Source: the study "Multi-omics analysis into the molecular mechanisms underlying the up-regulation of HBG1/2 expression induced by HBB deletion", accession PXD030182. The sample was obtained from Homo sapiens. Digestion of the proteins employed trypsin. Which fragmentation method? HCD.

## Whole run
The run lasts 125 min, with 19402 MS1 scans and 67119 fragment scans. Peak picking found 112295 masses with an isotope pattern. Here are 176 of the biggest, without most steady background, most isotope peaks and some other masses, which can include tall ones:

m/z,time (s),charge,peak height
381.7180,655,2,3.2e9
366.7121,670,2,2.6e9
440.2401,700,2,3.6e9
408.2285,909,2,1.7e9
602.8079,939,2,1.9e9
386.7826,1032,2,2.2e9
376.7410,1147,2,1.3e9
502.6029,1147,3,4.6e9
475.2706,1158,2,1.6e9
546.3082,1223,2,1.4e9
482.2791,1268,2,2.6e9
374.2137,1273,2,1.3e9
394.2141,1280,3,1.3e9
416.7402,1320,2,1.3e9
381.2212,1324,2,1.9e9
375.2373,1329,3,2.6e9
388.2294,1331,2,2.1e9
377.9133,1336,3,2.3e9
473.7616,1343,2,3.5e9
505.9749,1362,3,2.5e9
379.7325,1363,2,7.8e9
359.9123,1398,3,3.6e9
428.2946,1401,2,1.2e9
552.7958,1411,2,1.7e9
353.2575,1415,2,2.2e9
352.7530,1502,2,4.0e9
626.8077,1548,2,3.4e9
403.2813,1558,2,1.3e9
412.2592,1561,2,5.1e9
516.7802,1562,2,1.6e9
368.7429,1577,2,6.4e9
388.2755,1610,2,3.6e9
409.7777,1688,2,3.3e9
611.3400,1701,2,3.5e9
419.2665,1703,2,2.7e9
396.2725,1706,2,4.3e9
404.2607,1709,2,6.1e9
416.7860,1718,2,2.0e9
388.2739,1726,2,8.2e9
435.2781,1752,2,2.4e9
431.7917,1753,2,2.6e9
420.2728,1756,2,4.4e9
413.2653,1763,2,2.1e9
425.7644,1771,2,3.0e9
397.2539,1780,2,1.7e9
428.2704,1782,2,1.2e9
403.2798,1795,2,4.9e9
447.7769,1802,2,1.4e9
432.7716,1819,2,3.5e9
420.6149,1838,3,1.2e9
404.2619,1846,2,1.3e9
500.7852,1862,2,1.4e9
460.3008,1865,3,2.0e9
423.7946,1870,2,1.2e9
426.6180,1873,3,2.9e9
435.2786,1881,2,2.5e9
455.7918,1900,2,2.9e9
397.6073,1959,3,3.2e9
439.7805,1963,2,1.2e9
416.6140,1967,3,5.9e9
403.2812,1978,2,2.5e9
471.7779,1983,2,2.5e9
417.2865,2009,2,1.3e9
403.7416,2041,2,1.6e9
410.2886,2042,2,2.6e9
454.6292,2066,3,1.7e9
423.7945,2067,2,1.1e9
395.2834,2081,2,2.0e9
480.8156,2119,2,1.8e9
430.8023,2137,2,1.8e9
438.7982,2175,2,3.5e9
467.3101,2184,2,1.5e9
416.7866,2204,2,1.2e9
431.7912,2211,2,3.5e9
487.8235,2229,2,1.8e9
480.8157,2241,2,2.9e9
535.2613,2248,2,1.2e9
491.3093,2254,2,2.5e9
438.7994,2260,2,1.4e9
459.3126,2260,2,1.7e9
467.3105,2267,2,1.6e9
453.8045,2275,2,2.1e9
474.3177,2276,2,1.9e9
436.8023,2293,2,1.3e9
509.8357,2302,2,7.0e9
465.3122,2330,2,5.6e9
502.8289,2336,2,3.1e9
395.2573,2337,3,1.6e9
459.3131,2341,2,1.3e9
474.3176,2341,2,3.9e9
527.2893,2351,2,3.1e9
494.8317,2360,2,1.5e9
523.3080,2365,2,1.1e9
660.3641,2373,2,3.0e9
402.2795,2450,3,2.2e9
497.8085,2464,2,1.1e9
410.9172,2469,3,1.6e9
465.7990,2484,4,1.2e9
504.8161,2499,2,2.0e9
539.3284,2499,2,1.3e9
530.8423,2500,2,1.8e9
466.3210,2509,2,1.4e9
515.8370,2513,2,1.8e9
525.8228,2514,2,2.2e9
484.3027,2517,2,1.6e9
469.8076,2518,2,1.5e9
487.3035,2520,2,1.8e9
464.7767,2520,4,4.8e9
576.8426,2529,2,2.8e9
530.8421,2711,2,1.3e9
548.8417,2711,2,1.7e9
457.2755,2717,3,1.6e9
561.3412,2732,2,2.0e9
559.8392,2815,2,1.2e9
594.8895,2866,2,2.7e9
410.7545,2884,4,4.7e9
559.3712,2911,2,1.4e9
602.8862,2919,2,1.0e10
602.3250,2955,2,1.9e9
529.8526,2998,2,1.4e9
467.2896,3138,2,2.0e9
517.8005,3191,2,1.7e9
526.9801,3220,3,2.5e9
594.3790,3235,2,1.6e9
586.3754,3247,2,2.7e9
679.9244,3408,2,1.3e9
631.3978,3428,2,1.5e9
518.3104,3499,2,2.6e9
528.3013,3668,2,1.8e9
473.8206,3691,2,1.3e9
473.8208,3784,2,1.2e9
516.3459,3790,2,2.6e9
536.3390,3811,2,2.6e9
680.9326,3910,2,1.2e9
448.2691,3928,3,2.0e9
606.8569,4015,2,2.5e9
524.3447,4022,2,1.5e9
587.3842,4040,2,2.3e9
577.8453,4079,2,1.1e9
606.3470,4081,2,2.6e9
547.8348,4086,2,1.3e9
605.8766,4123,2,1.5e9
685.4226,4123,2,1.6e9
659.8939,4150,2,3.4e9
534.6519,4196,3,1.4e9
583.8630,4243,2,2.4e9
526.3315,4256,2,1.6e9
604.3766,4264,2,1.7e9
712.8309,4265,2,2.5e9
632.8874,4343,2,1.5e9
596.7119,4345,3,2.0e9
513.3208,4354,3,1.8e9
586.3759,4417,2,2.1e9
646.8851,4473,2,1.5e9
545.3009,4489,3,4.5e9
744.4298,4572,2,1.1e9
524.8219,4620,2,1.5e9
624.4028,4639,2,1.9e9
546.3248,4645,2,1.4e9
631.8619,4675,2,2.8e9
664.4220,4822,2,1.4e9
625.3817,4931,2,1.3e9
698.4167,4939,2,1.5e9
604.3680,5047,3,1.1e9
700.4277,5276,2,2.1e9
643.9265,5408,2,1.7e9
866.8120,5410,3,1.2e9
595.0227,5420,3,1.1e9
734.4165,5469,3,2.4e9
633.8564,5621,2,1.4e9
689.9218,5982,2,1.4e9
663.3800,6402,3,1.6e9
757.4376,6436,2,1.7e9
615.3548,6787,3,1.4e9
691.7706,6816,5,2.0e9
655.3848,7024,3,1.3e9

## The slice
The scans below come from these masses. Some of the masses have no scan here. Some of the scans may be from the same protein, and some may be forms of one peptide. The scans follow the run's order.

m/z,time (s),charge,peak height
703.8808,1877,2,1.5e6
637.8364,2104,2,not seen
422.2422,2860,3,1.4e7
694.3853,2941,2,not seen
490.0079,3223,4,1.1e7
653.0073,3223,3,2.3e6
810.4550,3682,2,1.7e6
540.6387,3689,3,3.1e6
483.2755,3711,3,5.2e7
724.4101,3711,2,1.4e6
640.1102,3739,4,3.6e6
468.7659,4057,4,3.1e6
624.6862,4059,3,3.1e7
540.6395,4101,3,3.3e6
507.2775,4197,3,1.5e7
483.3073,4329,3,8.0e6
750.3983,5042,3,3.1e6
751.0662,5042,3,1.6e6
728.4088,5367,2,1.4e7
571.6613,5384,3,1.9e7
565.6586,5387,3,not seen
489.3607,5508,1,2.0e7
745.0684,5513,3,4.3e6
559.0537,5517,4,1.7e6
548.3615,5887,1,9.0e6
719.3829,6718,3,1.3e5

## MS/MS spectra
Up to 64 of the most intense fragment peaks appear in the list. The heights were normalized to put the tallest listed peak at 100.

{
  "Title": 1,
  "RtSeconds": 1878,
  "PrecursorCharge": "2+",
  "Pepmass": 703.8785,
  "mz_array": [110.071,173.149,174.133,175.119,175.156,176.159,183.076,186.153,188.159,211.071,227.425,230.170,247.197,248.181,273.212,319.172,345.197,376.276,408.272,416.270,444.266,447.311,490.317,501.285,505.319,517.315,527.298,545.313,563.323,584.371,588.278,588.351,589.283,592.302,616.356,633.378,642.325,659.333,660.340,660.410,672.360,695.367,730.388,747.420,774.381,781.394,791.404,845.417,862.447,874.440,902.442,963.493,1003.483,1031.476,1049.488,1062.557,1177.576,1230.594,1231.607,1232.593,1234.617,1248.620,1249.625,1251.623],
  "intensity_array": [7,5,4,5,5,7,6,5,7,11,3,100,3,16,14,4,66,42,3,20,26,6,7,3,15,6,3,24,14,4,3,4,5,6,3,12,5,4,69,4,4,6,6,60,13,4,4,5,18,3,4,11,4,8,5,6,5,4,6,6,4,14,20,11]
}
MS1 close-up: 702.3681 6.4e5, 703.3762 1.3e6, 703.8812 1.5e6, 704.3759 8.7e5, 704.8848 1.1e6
Best match: [TMT6plex]-DVTN[Deamidated]NQEK[TMT6plex]
Reliability: very strong
Fragment ions: 230.170: tag ion | 345.197: b1 | 376.276: y1 | 416.270: a2 | 444.266: b2 | 505.319: y2 | 517.315: a3 | 527.298: b3-H2O | 545.313: b3 | 616.356: y3-NH3 | 633.378: y3 | 642.325: b4-H2O | 660.340: b4 | 695.367: parent-NH3^2 | 730.388: y4-NH3 | 747.420: y4 | 774.381: b5 | 845.417: y5-NH3 | 862.447: y5 | 902.442: b6 | 963.493: y6 | 1003.483: a7 | 1031.476: b7 | 1062.557: y7

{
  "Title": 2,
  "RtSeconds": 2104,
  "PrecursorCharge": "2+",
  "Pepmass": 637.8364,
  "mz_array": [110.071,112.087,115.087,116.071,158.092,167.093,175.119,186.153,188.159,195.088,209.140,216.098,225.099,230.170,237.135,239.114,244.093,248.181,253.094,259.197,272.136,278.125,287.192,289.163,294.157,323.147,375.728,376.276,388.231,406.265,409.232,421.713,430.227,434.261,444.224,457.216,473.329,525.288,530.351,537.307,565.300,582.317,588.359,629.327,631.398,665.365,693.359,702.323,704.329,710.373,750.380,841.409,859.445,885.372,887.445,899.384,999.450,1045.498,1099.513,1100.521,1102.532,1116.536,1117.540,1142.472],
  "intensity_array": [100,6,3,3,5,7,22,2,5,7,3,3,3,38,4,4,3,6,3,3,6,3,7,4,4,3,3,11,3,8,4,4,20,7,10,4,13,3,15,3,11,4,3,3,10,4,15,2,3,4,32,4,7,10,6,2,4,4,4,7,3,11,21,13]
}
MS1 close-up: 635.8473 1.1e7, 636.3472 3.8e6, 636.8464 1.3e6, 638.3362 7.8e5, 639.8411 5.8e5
Best match: [TMT6plex]-GFMQGHVNR
Reliability: very strong
Fragment ions: 110.071: H immonium | 112.087: R-NH3 immonium | 158.092: y1-NH3 | 167.093: internal-GH-CO | 175.119: y1 | 195.088: internal-GH | 209.140: internal-HV-CO | 230.170: tag ion | 237.135: internal-HV | 259.197: a1 | 272.136: y2-NH3 | 287.192: b1 | 289.163: y2 | 294.157: internal-GHV | 323.147: internal-QGH | 388.231: y3 | 406.265: a2 | 434.261: b2 | 444.224: b6^2 | 525.288: y4 | 537.307: a3 | 565.300: b3 | 582.317: y5 | 629.327: parent-NH3^2 | 665.365: a4 | 693.359: b4 | 710.373: y6 | 750.380: b5 | 841.409: y7 | 859.445: a6 | 887.445: b6

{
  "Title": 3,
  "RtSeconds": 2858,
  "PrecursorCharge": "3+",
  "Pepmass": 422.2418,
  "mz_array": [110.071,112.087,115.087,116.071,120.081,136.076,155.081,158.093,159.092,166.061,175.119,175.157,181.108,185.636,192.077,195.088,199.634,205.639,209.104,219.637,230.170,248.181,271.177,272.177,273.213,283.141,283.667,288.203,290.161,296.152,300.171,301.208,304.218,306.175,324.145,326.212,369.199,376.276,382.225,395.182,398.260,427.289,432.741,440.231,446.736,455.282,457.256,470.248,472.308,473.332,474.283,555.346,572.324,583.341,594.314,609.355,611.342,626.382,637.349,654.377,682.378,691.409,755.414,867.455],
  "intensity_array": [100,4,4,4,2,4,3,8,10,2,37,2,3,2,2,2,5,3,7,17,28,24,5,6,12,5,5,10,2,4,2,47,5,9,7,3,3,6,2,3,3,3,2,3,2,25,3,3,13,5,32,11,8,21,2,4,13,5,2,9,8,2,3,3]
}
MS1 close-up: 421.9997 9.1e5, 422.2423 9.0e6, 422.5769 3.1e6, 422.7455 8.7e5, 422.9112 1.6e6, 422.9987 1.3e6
Best match: [TMT6plex]-APGQAHWLR
Reliability: very strong
Fragment ions: 110.071: H immonium | 112.087: R-NH3 immonium | 155.081: internal-PG | 158.093: y1-NH3 | 159.092: W immonium | 175.119: y1 | 181.108: internal-AH-CO | 209.104: internal-AH | 230.170: tag ion | 271.177: y2-NH3 | 272.177: internal-WL-CO | 273.213: a1 | 283.141: internal-PGQ | 288.203: y2 | 296.152: internal-HW-CO | 300.171: internal-WL | 301.208: b1 | 306.175: y4^2 | 324.145: internal-HW | 395.182: internal-AHW | 398.260: b2 | 427.289: a3 | 455.282: b3 | 457.256: y3-NH3 | 474.283: y3 | 555.346: a4 | 583.341: b4 | 594.314: y4-NH3 | 611.342: y4 | 626.382: a5 | 637.349: b5-NH3 | 654.377: b5 | 682.378: y5 | 867.455: y7

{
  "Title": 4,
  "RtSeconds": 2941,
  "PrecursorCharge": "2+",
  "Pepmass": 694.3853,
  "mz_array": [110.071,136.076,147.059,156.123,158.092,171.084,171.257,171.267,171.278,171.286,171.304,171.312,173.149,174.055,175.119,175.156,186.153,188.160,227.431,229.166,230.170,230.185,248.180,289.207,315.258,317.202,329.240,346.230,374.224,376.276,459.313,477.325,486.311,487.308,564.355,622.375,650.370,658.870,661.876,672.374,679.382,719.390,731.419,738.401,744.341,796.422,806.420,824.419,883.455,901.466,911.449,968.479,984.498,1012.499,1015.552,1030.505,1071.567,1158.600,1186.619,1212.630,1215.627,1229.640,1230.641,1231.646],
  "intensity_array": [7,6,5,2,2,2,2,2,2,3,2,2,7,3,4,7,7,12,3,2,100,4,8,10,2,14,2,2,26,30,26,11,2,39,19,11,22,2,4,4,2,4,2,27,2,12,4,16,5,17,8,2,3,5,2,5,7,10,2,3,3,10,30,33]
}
Best match: [+229.1629]-SGLYC[+71.0371]STK[+229.1629]
Reliability: strong
Fragment ions: 136.076: Y immonium | 230.170: tag ion | 289.207: a1 | 317.202: b1 | 346.230: a2 | 374.224: b2 | 376.276: y1 | 459.313: a3 | 477.325: y2 | 487.308: b3 | 564.355: y3 | 622.375: a4 | 650.370: b4 | 738.401: y4 | 796.422: a5 | 824.419: b5 | 883.455: y5-H2O | 901.466: y5 | 911.449: b6 | 984.498: a7 | 1012.499: b7 | 1071.567: y7

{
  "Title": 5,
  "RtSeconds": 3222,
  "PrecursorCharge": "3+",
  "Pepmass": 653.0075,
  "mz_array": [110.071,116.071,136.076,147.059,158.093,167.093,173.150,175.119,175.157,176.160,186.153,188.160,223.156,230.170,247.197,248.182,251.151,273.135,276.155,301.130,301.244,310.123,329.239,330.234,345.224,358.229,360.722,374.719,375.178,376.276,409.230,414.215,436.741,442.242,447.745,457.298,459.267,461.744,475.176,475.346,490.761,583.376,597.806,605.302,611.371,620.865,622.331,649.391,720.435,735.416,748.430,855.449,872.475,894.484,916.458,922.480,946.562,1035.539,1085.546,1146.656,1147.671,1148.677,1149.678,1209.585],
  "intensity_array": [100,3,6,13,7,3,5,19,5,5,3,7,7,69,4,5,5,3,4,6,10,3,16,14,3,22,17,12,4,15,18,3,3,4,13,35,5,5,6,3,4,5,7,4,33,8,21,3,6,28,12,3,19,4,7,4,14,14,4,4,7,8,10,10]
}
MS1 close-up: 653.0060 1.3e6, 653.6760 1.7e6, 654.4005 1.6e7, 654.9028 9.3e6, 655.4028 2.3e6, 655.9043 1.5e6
Best match: [+229.1629]-VQPGHC[+71.0371]YHLYNGLR
Reliability: strong
Fragment ions: 110.071: H immonium | 136.076: Y immonium | 158.093: y1-NH3 | 175.119: y1 | 223.156: internal-HL-CO | 230.170: tag ion | 251.151: internal-HL | 273.135: internal-YH-CO | 301.130: internal-YH | 301.244: a1 | 329.239: b1 | 345.224: y3 | 374.719: b5^2 | 414.215: internal-YHL | 436.741: y7^2 | 442.242: y4-NH3 | 457.298: b2 | 459.267: y4 | 461.744: b6^2 | 475.176: internal-HC[+71.0371]Y | 583.376: a4 | 611.371: b4 | 622.331: y5 | 720.435: a5 | 735.416: y6 | 748.430: b5 | 855.449: y7-NH3 | 872.475: y7 | 894.484: a6 | 922.480: b6 | 1035.539: y8 | 1085.546: b7 | 1209.585: y9

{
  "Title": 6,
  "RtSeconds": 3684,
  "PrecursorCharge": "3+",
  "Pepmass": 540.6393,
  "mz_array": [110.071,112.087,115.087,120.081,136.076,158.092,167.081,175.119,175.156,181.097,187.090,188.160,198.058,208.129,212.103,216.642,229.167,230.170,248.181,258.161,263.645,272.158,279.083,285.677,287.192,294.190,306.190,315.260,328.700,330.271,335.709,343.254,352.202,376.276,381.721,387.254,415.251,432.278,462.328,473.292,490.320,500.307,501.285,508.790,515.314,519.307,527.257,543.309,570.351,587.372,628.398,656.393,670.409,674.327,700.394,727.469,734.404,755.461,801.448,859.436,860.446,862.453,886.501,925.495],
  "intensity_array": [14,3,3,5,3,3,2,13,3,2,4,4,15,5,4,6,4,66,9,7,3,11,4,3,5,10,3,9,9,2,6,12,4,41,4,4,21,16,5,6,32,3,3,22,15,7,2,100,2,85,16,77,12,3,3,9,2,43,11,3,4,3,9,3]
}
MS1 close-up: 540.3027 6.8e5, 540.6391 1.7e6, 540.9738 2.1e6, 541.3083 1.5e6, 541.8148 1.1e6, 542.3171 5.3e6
Best match: [TMT6plex]-GQQLVMM[Oxidation]PNK[TMT6plex]
Reliability: very strong
Fragment ions: 212.103: internal-PN | 230.170: tag ion | 279.083: internal-MM[Oxidation] | 285.677: y3-NH3^2 | 287.192: b1 | 294.190: y3^2 | 376.276: y1 | 387.254: a2 | 415.251: b2 | 473.292: y2-NH3 | 490.320: y2 | 515.314: a3 | 519.307: parent-CH4SO^3 | 543.309: b3 | 570.351: y3-NH3 | 587.372: y3 | 628.398: a4 | 656.393: b4 | 670.409: y4-CH4SO | 727.469: a5 | 734.404: y4 | 755.461: b5 | 801.448: y5-CH4SO | 886.501: b6

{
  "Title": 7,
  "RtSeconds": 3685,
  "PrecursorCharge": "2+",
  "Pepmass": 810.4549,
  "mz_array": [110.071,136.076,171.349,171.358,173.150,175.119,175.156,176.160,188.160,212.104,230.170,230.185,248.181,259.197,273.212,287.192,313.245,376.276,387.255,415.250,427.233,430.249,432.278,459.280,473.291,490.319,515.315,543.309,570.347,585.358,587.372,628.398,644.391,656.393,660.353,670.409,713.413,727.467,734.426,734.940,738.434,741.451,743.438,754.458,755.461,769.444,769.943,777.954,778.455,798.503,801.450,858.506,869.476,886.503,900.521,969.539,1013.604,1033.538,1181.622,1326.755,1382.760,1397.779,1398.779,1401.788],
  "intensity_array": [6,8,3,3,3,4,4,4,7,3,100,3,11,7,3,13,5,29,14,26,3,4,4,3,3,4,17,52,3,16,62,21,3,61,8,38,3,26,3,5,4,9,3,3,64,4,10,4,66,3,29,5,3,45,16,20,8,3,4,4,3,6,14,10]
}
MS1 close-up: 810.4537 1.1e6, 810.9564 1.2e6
The same neutral mass as scan 6, at another charge and at about the same time. Shared peaks include that scan's b2, b3, b4, b5, b6, y1, y2 and y3.
Best match: [TMT6plex]-GQQLVMM[Oxidation]PNK[TMT6plex]
Reliability: very strong
Fragment ions: 212.104: internal-PN | 230.170: tag ion | 259.197: a1 | 287.192: b1 | 376.276: y1 | 387.255: a2 | 415.250: b2 | 473.291: y2-NH3 | 490.319: y2 | 515.315: a3 | 543.309: b3 | 570.347: y3-NH3 | 587.372: y3 | 628.398: a4 | 656.393: b4 | 670.409: y4-CH4SO | 727.467: a5 | 738.434: b5-NH3 | 755.461: b5 | 778.455: parent-CH4SO^2 | 801.450: parent-H2O^2 | 858.506: a6 | 869.476: b6-NH3 | 886.503: b6 | 900.521: y6-CH4SO | 969.539: b7-CH4SO | 1013.604: y7-CH4SO | 1033.538: b7

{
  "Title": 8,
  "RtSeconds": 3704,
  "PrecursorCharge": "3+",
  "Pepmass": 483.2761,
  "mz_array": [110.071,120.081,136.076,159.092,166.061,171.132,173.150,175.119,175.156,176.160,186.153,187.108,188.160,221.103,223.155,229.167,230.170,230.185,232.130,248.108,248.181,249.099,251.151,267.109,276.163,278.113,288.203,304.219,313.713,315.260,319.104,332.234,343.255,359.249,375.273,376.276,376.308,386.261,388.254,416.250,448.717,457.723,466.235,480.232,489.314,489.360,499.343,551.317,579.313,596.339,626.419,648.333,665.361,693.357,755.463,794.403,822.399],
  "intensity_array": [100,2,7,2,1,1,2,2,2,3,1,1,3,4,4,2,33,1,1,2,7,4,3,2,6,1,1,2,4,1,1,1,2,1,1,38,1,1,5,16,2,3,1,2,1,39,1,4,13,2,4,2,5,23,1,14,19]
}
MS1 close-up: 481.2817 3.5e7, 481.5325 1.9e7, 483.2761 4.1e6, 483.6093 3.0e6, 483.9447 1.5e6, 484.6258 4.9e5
Best match: [TMT6plex]-WYNEHLK[TMT6plex]
Reliability: very strong
Fragment ions: 110.071: H immonium | 136.076: Y immonium | 159.092: W immonium | 223.155: internal-HL-CO | 230.170: tag ion | 249.099: internal-EH-H2O | 251.151: internal-HL | 267.109: internal-EH | 278.113: internal-YN | 313.713: y3^2 | 359.249: y1-NH3 | 376.276: y1 | 388.254: a1 | 416.250: b1 | 480.232: b5^2 | 489.360: y2 | 551.317: a2 | 579.313: b2 | 626.419: y3 | 665.361: a3 | 693.357: b3 | 755.463: y4 | 794.403: a4 | 822.399: b4

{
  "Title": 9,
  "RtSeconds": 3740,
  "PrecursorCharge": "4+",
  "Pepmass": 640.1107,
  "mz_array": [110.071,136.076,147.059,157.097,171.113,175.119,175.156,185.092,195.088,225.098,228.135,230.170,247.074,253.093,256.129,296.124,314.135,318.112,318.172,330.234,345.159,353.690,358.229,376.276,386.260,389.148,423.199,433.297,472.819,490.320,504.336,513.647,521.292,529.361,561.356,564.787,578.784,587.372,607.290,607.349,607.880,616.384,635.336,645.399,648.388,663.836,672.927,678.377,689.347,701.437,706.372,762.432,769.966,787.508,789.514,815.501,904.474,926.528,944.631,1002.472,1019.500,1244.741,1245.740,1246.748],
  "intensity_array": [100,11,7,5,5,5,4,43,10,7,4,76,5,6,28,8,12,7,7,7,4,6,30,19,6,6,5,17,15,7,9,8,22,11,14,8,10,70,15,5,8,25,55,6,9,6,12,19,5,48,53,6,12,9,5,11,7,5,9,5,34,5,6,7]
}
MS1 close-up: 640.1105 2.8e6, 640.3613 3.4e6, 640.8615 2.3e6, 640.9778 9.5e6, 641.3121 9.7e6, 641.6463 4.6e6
Best match: [+229.1629]-QYNAPTDHGLC[+71.0371]IK[+229.1629]PNK[+229.1629]
Reliability: strong
Fragment ions: 110.071: H immonium | 136.076: Y immonium | 171.113: internal-GL | 195.088: internal-HG | 225.098: internal-DH-CO | 230.170: tag ion | 253.093: internal-DH | 296.124: internal-PTD-H2O | 314.135: internal-PTD | 330.234: a1 | 345.159: internal-GLC[+71.0371] | 358.229: b1 | 376.276: y1 | 423.199: internal-DHGL | 472.819: y4^2 | 490.320: y2 | 513.647: y9^3 | 521.292: b2 | 529.361: y5^2 | 578.784: b8^2 | 587.372: y3 | 607.290: b9^2 | 616.384: y6^2 | 635.336: b3 | 645.399: internal-C[+71.0371]IK[+229.1629] | 663.836: b10^2 | 672.927: y7^2 | 678.377: a4 | 689.347: b4-NH3 | 701.437: y8^2 | 706.372: b4 | 769.966: y9^2 | 904.474: b6 | 926.528: y12^2 | 944.631: y4 | 1002.472: b7-NH3 | 1019.500: b7

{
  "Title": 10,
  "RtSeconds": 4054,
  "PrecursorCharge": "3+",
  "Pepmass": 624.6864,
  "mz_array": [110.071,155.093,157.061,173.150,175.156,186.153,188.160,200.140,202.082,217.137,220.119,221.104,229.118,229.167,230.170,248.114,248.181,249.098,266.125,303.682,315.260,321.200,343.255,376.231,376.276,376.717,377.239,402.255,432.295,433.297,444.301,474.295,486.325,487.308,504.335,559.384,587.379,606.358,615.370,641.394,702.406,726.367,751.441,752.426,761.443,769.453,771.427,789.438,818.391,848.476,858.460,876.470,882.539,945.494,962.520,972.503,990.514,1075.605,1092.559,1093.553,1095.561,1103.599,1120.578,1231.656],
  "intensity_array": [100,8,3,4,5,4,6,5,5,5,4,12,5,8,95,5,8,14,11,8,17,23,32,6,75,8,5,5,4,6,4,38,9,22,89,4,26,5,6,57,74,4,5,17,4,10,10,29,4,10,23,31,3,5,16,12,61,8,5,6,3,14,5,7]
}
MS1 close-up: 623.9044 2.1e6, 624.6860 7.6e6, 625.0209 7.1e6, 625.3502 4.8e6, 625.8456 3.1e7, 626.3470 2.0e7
Best match: [TMT6plex]-IMLDSSNLQHQK[TMT6plex]
Reliability: very strong
Fragment ions: 110.071: H immonium | 202.082: internal-SN | 229.118: internal-LD | 230.170: tag ion | 266.125: internal-QH | 315.260: a1 | 321.200: y3^2 | 343.255: b1 | 376.276: y1 | 376.717: y4-NH3^2 | 474.295: b2 | 486.325: y2-H2O | 487.308: y2-NH3 | 504.335: y2 | 559.384: a3 | 587.379: b3 | 641.394: y3 | 702.406: b4 | 751.441: y4-H2O | 752.426: y4-NH3 | 761.443: a5 | 769.453: y4 | 771.427: b5-H2O | 789.438: b5 | 848.476: a6 | 858.460: b6-H2O | 876.470: b6 | 882.539: y5 | 962.520: a7 | 972.503: b7-H2O | 990.514: b7 | 1075.605: a8 | 1103.599: b8 | 1231.656: b9

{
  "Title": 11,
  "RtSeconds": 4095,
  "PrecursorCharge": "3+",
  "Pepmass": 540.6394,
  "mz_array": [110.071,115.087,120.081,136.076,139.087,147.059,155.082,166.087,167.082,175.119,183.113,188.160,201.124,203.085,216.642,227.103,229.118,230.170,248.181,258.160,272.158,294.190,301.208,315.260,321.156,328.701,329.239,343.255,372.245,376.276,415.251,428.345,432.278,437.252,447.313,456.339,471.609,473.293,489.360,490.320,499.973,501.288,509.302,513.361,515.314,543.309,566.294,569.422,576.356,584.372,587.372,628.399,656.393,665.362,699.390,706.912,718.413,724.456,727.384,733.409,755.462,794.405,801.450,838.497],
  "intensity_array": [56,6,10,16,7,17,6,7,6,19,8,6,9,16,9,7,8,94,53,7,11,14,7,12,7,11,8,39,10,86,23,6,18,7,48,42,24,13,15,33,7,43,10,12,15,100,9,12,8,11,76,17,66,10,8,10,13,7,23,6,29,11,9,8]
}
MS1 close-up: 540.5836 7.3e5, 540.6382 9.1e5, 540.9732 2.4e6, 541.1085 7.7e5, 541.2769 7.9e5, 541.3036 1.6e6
The same precursor as scan 6, but 7 min later. A modification may sit on another residue here, which would move the fragments between the two sites. The peaks in common include that scan's b2, b3, b4, b5, y1, y2, y3 and y3^2.
Best match: [TMT6plex]-GQQLVM[Oxidation]MPNK[TMT6plex]
Reliability: strong
Fragment ions: 230.170: tag ion | 294.190: y3^2 | 376.276: y1 | 415.251: b2 | 473.293: y2-NH3 | 490.320: y2 | 515.314: a3 | 543.309: b3 | 587.372: y3 | 628.399: a4 | 656.393: b4 | 718.413: y4 | 755.462: b5 | 801.450: y5-CH4SO | 838.497: b6-CH4SO

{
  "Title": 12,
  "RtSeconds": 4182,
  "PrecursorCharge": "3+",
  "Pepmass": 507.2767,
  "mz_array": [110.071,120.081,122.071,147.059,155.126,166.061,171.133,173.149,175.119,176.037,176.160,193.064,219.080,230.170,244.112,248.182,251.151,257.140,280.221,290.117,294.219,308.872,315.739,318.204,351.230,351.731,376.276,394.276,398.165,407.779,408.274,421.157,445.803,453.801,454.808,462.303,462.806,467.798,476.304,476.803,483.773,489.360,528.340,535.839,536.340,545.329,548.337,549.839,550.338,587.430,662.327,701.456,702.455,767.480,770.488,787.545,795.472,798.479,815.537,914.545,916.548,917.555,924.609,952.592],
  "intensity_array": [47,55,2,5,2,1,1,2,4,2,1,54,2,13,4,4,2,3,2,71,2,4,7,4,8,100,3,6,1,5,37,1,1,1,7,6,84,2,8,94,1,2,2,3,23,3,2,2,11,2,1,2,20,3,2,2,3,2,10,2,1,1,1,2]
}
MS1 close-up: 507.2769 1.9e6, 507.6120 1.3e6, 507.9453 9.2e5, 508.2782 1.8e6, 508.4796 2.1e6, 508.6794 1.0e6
Best match: [+229.1629]-K[+229.1629]DIHFMPC[+71.0371]
Reliability: moderate
Fragment ions: 110.071: H immonium | 120.081: F immonium | 193.064: y1 | 230.170: tag ion | 251.151: internal-IH | 290.117: y2 | 294.219: b1^2 | 351.731: b2^2 | 408.274: b3^2 | 421.157: y3 | 467.798: b4-H2O^2 | 476.803: b4^2 | 550.338: b5^2 | 587.430: b1 | 702.455: b2 | 787.545: a3 | 815.537: b3 | 924.609: a4 | 952.592: b4

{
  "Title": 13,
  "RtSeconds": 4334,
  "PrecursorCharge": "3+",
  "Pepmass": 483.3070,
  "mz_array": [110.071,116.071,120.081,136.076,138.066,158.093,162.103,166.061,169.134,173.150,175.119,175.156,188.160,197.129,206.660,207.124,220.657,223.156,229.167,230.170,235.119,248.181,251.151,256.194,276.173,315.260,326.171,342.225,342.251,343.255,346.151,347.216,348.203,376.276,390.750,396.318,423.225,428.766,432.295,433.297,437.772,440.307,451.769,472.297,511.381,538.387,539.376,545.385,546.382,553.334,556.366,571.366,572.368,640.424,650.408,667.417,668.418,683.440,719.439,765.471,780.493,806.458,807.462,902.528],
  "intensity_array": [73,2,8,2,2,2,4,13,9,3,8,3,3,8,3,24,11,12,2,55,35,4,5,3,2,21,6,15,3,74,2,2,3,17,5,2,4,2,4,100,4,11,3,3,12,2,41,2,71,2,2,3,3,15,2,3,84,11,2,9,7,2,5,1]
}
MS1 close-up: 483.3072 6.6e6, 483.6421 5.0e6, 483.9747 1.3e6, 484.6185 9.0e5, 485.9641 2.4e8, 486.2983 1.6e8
Best match: [TMT6plex]-LPVEPHIGK[TMT6plex]
Reliability: weak
Lower-ranked matches: [TMT6plex]-LPVEPHLGK[TMT6plex] (weak)
The I/L forms fit the peaks equally well.
Fragment ions, taking the likeliest candidate: 110.071: H immonium | 169.134: internal-PV-CO | 197.129: internal-PV | 207.124: internal-PH-CO | 223.156: internal-HI-CO | 230.170: tag ion | 235.119: internal-PH | 251.151: internal-HI | 315.260: a1 | 326.171: internal-PVE | 342.225: y4^2 | 343.255: b1 | 348.203: internal-PHI | 376.276: y1 | 390.750: y5^2 | 423.225: internal-PVEP | 433.297: y2 | 440.307: b2 | 451.769: b6^2 | 511.381: a3 | 539.376: b3 | 546.382: y3 | 553.334: y8^2 | 640.424: a4 | 650.408: b4-H2O | 668.418: b4 | 683.440: y4 | 765.471: b5 | 780.493: y5 | 902.528: b6

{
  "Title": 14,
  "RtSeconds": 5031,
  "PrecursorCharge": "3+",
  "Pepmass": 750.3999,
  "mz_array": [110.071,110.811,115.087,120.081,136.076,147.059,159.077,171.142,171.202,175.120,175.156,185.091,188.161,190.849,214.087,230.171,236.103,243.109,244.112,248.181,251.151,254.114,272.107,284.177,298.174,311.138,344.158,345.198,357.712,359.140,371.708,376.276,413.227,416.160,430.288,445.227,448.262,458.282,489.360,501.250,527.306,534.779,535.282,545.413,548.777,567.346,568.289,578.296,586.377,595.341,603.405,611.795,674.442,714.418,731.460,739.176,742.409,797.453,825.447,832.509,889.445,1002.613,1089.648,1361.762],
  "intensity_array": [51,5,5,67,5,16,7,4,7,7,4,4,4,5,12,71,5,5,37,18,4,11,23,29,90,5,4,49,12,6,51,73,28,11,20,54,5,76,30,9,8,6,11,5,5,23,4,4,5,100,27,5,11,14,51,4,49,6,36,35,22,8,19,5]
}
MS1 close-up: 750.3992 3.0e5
Best match: [+229.1629]-DIHFM[+15.9949]PC[+71.0371]SGLTGANLK[+229.1629]
Reliability: weak
Lower-ranked matches: [+229.1629]-DIHFM[+15.9949]PC[+71.0371]SGLTGANIK[+229.1629] (very weak)
The I/L forms fit the peaks equally well.
Fragment ions, taking the likeliest candidate: 110.071: H immonium | 120.081: F immonium | 159.077: internal-TG | 230.171: tag ion | 243.109: internal-GAN | 244.112: internal-PC[+71.0371]-CO | 251.151: internal-IH | 272.107: internal-PC[+71.0371] | 298.174: b3^2 | 344.158: internal-TGAN | 345.198: b1 | 359.140: internal-PC[+71.0371]S | 371.708: b4^2 | 376.276: y1 | 416.160: internal-PC[+71.0371]SG | 430.288: a2 | 445.227: b5^2 | 458.282: b2 | 489.360: y2 | 567.346: a3 | 586.377: y3-NH3 | 595.341: b3 | 603.405: y3 | 674.442: y4 | 714.418: a4 | 731.460: y5 | 742.409: b4 | 825.447: b5-CH4SO | 832.509: y6 | 889.445: b5 | 1002.613: y8 | 1089.648: y9

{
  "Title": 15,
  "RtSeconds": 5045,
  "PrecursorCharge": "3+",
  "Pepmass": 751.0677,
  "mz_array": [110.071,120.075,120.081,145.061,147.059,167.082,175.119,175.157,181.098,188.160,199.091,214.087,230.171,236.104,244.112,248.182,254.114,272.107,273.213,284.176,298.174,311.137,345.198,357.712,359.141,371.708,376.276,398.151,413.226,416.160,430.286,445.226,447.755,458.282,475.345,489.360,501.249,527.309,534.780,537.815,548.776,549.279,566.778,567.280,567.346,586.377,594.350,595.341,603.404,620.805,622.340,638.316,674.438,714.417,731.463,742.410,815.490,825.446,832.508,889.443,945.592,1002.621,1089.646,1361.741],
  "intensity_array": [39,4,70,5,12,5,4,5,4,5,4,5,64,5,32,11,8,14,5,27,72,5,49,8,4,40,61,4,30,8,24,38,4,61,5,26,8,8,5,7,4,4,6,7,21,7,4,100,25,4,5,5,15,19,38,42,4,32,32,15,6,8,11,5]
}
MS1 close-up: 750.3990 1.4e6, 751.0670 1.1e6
Best match: [+229.1629]-DIHFM[+15.9949]PC[+71.0371]SGLTGANIK[+229.1629] via the M+2 peak
Reliability: weak
Lower-ranked matches: [+229.1629]-DIHFM[+15.9949]PC[+71.0371]SGLTGANLK[+229.1629] via the M+2 peak (weak)
The I/L forms fit the peaks equally well.
Fragment ions, taking the likeliest candidate: 110.071: H immonium | 120.081: F immonium | 145.061: internal-SG | 230.171: tag ion | 244.112: internal-PC[+71.0371]-CO | 272.107: internal-PC[+71.0371] | 298.174: b3^2 | 345.198: b1 | 359.141: internal-PC[+71.0371]S | 371.708: b4^2 | 376.276: y1 | 416.160: internal-PC[+71.0371]SG | 430.286: a2 | 445.226: b5^2 | 458.282: b2 | 489.360: y2 | 567.346: a3 | 586.377: y3-NH3 | 595.341: b3 | 603.404: y3 | 674.438: y4 | 714.417: a4 | 731.463: y5 | 742.410: b4 | 815.490: y6-NH3 | 825.446: b5-CH4SO | 832.508: y6 | 889.443: b5 | 945.592: y7 | 1002.621: y8 | 1089.646: y9

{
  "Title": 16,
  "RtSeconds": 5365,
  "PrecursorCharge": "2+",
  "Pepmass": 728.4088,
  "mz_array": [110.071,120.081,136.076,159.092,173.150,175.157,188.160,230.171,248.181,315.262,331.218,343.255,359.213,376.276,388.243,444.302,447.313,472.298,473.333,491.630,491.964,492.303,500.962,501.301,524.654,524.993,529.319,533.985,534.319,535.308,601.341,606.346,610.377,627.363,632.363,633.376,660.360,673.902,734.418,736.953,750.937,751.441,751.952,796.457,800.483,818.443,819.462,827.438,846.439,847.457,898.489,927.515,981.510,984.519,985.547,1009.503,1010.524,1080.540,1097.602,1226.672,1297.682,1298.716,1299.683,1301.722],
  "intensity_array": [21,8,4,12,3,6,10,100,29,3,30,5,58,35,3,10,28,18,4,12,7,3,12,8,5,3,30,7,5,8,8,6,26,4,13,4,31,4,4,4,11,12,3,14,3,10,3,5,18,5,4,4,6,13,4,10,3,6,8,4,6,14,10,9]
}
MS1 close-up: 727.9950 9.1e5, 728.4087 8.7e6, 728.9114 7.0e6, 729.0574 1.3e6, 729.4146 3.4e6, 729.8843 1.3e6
Best match: [TMT6plex]-EIGMWYAK[TMT6plex]
Reliability: very strong
Fragment ions: 136.076: Y immonium | 159.092: W immonium | 230.171: tag ion | 331.218: a1 | 359.213: b1 | 376.276: y1 | 444.302: a2 | 447.313: y2 | 472.298: b2 | 529.319: b3 | 610.377: y3 | 632.363: a4 | 660.360: b4 | 796.457: y4 | 818.443: a5 | 846.439: b5 | 981.510: a6 | 984.519: y6 | 1009.503: b6 | 1080.540: b7 | 1097.602: y7

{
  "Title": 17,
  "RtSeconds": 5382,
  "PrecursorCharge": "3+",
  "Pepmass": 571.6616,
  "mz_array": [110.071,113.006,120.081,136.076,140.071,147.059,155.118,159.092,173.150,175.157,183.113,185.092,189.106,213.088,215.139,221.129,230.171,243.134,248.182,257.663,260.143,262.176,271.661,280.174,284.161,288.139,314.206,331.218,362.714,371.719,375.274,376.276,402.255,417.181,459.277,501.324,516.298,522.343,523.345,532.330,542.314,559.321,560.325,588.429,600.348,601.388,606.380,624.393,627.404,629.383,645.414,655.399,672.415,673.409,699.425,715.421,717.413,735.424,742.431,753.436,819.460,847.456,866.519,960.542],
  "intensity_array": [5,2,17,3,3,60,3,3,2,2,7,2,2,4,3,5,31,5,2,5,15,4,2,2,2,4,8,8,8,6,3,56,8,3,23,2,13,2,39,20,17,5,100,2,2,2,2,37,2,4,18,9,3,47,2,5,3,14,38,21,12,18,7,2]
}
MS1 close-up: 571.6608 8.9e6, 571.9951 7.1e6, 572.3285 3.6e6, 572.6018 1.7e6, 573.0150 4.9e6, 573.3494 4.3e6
Best match: [+229.1629]-TAGTIC[+71.0371]LETFK[+229.1629]
Reliability: strong
Fragment ions: 120.081: F immonium | 215.139: internal-TI | 230.171: tag ion | 243.134: internal-LE | 260.143: internal-IC[+71.0371]-CO | 262.176: y2^2 | 288.139: internal-IC[+71.0371] | 331.218: b1 | 376.276: y1 | 402.255: b2 | 417.181: internal-C[+71.0371]LE | 459.277: b3 | 523.345: y2 | 532.330: a4 | 542.314: b4-H2O | 560.325: b4 | 606.380: y3-H2O | 624.393: y3 | 645.414: a5 | 655.399: b5-H2O | 673.409: b5 | 735.424: y4-H2O | 753.436: y4 | 819.460: a6 | 847.456: b6 | 866.519: y5 | 960.542: b7

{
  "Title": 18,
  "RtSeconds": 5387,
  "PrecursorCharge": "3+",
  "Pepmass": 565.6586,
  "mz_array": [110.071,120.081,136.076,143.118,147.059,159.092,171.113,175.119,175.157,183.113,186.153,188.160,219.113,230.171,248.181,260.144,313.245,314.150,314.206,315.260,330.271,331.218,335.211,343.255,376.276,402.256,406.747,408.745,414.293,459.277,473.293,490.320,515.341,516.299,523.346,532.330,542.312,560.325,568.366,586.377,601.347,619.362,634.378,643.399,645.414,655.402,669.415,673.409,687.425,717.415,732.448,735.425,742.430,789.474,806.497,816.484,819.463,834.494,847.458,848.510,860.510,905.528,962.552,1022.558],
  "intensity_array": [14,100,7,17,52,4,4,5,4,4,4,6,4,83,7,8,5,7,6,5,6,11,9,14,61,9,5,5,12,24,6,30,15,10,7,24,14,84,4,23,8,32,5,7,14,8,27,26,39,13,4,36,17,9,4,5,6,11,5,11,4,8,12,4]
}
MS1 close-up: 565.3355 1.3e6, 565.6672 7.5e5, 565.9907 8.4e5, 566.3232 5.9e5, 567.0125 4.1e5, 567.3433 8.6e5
Best match: [+229.1629]-TAGTIC[+71.0371]LET[-18.0106]FK[+229.1629]
Reliability: very weak
Lower-ranked matches: [+229.1629]-TAGTIC[+71.0371]LE[-18.0106]TFK[+229.1629] (very weak)
Localization is not certain.
Fragment ions, taking the likeliest candidate: 120.081: F immonium | 230.171: tag ion | 331.218: b1 | 376.276: y1 | 402.256: b2 | 459.277: b3 | 523.346: y2 | 532.330: a4 | 542.312: b4-H2O | 560.325: b4 | 645.414: a5 | 655.402: b5-H2O | 673.409: b5 | 717.415: y4-H2O | 735.425: y4 | 819.463: a6 | 847.458: b6 | 848.510: y5 | 1022.558: y6

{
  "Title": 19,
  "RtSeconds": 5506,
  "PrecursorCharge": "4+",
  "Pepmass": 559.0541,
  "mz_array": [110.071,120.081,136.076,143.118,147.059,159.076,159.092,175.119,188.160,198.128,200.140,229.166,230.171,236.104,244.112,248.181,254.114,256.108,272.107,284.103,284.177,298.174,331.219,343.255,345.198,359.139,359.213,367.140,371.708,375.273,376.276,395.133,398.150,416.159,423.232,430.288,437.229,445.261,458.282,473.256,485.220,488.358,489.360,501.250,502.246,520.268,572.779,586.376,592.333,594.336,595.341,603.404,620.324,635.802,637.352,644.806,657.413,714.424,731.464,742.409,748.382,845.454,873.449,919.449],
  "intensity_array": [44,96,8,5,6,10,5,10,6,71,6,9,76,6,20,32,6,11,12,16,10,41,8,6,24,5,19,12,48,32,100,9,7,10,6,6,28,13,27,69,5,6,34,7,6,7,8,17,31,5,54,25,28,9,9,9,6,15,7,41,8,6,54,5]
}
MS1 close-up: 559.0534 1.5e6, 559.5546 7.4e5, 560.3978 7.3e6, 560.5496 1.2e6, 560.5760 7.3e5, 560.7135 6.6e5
Best match: [+229.1629]-DIHFMPC[+71.0371]SGLTGANLK[+229.1629]
Reliability: weak
Lower-ranked matches: [+229.1629]-DIHFMPC[+71.0371]SGLTGANIK[+229.1629] (very weak)
The I/L forms fit the peaks equally well.
Fragment ions, taking the likeliest candidate: 110.071: H immonium | 120.081: F immonium | 159.076: internal-TG | 230.171: tag ion | 244.112: internal-PC[+71.0371]-CO | 272.107: internal-PC[+71.0371] | 298.174: b3^2 | 345.198: b1 | 359.139: internal-PC[+71.0371]S | 371.708: b4^2 | 376.276: y1 | 416.159: internal-PC[+71.0371]SG | 430.288: a2 | 437.229: b5^2 | 458.282: b2 | 489.360: y2 | 572.779: b7^2 | 586.376: y3-NH3 | 595.341: b3 | 603.404: y3 | 635.802: b9-H2O^2 | 644.806: b9^2 | 657.413: y4-NH3 | 731.464: y5 | 742.409: b4 | 845.454: a5 | 873.449: b5

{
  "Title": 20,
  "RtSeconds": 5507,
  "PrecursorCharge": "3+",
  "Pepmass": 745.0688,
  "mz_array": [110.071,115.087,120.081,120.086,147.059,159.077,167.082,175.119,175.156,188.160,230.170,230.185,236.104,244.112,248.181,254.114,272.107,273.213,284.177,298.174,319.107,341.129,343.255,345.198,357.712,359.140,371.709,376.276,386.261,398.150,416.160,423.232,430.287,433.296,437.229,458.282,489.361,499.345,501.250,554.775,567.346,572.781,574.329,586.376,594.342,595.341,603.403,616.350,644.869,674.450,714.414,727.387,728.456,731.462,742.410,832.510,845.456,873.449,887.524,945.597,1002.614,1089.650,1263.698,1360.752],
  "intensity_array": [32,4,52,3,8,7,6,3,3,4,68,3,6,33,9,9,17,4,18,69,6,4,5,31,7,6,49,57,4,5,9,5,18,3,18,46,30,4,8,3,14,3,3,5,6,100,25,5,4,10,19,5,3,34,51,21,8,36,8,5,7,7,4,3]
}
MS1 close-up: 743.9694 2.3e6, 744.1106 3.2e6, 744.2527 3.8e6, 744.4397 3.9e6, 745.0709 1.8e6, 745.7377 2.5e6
Best match: [+229.1629]-DIHFMPC[+71.0371]SGLTGANLK[+229.1629]
Reliability: weak
Lower-ranked matches: [+229.1629]-DIHFMPC[+71.0371]SGLTGANIK[+229.1629] (very weak)
The I/L forms fit the peaks equally well.
Fragment ions, taking the likeliest candidate: 110.071: H immonium | 120.081: F immonium | 159.077: internal-TG | 230.170: tag ion | 244.112: internal-PC[+71.0371]-CO | 272.107: internal-PC[+71.0371] | 298.174: b3^2 | 319.107: internal-C[+71.0371]SG | 341.129: internal-PC[+71.0371]S-H2O | 345.198: b1 | 359.140: internal-PC[+71.0371]S | 371.709: b4^2 | 376.276: y1 | 416.160: internal-PC[+71.0371]SG | 430.287: a2 | 437.229: b5^2 | 458.282: b2 | 489.361: y2 | 567.346: a3 | 572.781: b7^2 | 586.376: y3-NH3 | 595.341: b3 | 603.403: y3 | 714.414: a4 | 731.462: y5 | 742.410: b4 | 832.510: y6 | 845.456: a5 | 873.449: b5 | 945.597: y7 | 1002.614: y8 | 1089.650: y9 | 1263.698: y10 | 1360.752: y11

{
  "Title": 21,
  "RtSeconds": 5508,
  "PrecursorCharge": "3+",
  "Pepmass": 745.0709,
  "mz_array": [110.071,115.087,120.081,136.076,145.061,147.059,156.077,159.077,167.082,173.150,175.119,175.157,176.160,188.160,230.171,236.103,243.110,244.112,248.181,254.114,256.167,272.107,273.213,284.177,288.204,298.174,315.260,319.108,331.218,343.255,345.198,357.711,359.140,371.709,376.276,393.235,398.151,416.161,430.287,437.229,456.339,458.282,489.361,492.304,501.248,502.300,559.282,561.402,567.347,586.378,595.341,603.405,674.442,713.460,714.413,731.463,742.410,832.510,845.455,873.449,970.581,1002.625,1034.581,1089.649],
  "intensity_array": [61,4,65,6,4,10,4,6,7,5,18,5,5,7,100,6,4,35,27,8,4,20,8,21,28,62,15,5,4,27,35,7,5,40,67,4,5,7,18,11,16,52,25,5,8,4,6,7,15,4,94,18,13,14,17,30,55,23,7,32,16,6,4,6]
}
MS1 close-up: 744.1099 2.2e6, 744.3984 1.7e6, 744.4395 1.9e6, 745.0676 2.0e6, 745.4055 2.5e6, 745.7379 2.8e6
Best match: [+229.1629]-DIHFMPC[+71.0371]SGLTGANLK[+229.1629]
Reliability: weak
Lower-ranked matches: [+229.1629]-DIHFMPC[+71.0371]SGLTGANIK[+229.1629] (very weak)
The I/L forms fit the peaks equally well.
Fragment ions, taking the likeliest candidate: 110.071: H immonium | 120.081: F immonium | 145.061: internal-SG | 159.077: internal-TG | 230.171: tag ion | 243.110: internal-GAN | 244.112: internal-PC[+71.0371]-CO | 272.107: internal-PC[+71.0371] | 298.174: b3^2 | 319.108: internal-C[+71.0371]SG | 345.198: b1 | 359.140: internal-PC[+71.0371]S | 371.709: b4^2 | 376.276: y1 | 416.161: internal-PC[+71.0371]SG | 430.287: a2 | 437.229: b5^2 | 458.282: b2 | 489.361: y2 | 567.347: a3 | 586.378: y3-NH3 | 595.341: b3 | 603.405: y3 | 674.442: y4 | 714.413: a4 | 731.463: y5 | 742.410: b4 | 832.510: y6 | 845.455: a5 | 873.449: b5 | 1002.625: y8 | 1089.649: y9

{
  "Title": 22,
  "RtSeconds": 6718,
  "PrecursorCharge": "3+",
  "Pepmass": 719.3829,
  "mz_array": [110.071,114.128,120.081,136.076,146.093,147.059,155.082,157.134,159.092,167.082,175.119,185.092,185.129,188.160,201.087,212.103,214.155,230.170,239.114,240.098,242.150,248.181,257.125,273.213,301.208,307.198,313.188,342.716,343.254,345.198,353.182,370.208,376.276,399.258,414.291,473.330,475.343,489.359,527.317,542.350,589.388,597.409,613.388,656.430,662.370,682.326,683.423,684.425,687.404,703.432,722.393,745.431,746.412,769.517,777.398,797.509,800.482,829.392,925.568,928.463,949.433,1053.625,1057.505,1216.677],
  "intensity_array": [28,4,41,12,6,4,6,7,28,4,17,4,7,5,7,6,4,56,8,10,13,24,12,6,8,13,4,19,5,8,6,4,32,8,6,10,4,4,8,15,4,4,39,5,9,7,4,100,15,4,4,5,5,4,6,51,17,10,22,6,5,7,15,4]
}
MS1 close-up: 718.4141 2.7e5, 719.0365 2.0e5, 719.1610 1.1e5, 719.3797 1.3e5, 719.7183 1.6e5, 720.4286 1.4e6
Best match: unidentified

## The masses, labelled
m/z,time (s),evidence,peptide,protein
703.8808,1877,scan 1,[TMT6plex]-DVTN[Deamidated]NQEK[TMT6plex],DIS3
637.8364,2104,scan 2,[TMT6plex]-GFMQGHVNR,DHX36
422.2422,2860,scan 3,[TMT6plex]-APGQAHWLR,EPHB4
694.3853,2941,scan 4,[+229.1629]-SGLYC[+71.0371]STK[+229.1629],GRB10
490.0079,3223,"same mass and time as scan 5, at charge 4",[+229.1629]-VQPGHC[+71.0371]YHLYNGLR,DHX36
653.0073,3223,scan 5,[+229.1629]-VQPGHC[+71.0371]YHLYNGLR,DHX36
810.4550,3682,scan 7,[TMT6plex]-GQQLVMM[Oxidation]PNK[TMT6plex],GSPT1 (or a close relative)
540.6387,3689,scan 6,[TMT6plex]-GQQLVMM[Oxidation]PNK[TMT6plex],GSPT1 (or a close relative)
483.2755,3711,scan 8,[TMT6plex]-WYNEHLK[TMT6plex],DIS3
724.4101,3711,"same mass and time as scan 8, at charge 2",[TMT6plex]-WYNEHLK[TMT6plex],DIS3
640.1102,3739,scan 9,[+229.1629]-QYNAPTDHGLC[+71.0371]IK[+229.1629]PNK[+229.1629],GRB10
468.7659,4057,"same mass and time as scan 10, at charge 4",[TMT6plex]-IMLDSSNLQHQK[TMT6plex],DIS3
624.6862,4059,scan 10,[TMT6plex]-IMLDSSNLQHQK[TMT6plex],DIS3
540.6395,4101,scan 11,[TMT6plex]-GQQLVM[Oxidation]MPNK[TMT6plex],GSPT1 (or a close relative)
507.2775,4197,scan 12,[+229.1629]-K[+229.1629]DIHFMPC[+71.0371] (uncertain),"GSPT1 (or a close relative), if the peptide is right"
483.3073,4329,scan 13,[TMT6plex]-LPVEPHIGK[TMT6plex] (I or L uncertain),DHX36 (or a close relative)
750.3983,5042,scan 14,[+229.1629]-DIHFM[+15.9949]PC[+71.0371]SGLTGANLK[+229.1629] (I or L uncertain),GSPT1 (or a close relative)
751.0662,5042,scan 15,[+229.1629]-DIHFM[+15.9949]PC[+71.0371]SGLTGANIK[+229.1629] via the M+2 peak (I or L uncertain),GSPT1 (or a close relative)
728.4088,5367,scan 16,[TMT6plex]-EIGMWYAK[TMT6plex],DHX36
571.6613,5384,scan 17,[+229.1629]-TAGTIC[+71.0371]LETFK[+229.1629],GSPT1 (or a close relative)
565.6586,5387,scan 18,[+229.1629]-TAGTIC[+71.0371]LET[-18.0106]FK[+229.1629] (only a guess),"GSPT1 (or a close relative), if the peptide is right"
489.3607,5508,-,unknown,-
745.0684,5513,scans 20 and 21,[+229.1629]-DIHFMPC[+71.0371]SGLTGANLK[+229.1629] (I or L uncertain),GSPT1 (or a close relative)
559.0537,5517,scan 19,[+229.1629]-DIHFMPC[+71.0371]SGLTGANLK[+229.1629] (I or L uncertain),GSPT1 (or a close relative)
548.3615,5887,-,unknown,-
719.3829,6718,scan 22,unknown,-

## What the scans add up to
- Scans 1, 8 and 10: 3 peptides of Exosome complex exonuclease RRP44 (DIS3, Q9Y2L1). These scans cover residues 111-118, 155-161 and 911-922 of its 958 residues.
- Scans 2, 5, 13 and 16: 4 peptides of ATP-dependent DNA/RNA helicase DHX36 (DHX36, Q9H2U1). These scans cover residues 61-68, 421-429, 606-619 and 696-704 of its 1008 residues. 1 of the peptides could also come from a close relative.
- Scans 4 and 9: 2 peptides of Growth factor receptor-bound protein 10 (GRB10, Q13322). These scans cover residues 317-324 and 353-368 of its 594 residues.
- Scans 6, 7, 11, 14, 15, 17, 19, 20 and 21: 4 peptides of Eukaryotic peptide chain release factor GTP-binding subunit ERF3A (GSPT1, P15170). These scans cover residues 255-270, 329-338 and 459-469 of its 499 residues. Each could also come from a close relative. Scans 12 and 18 may belong here too.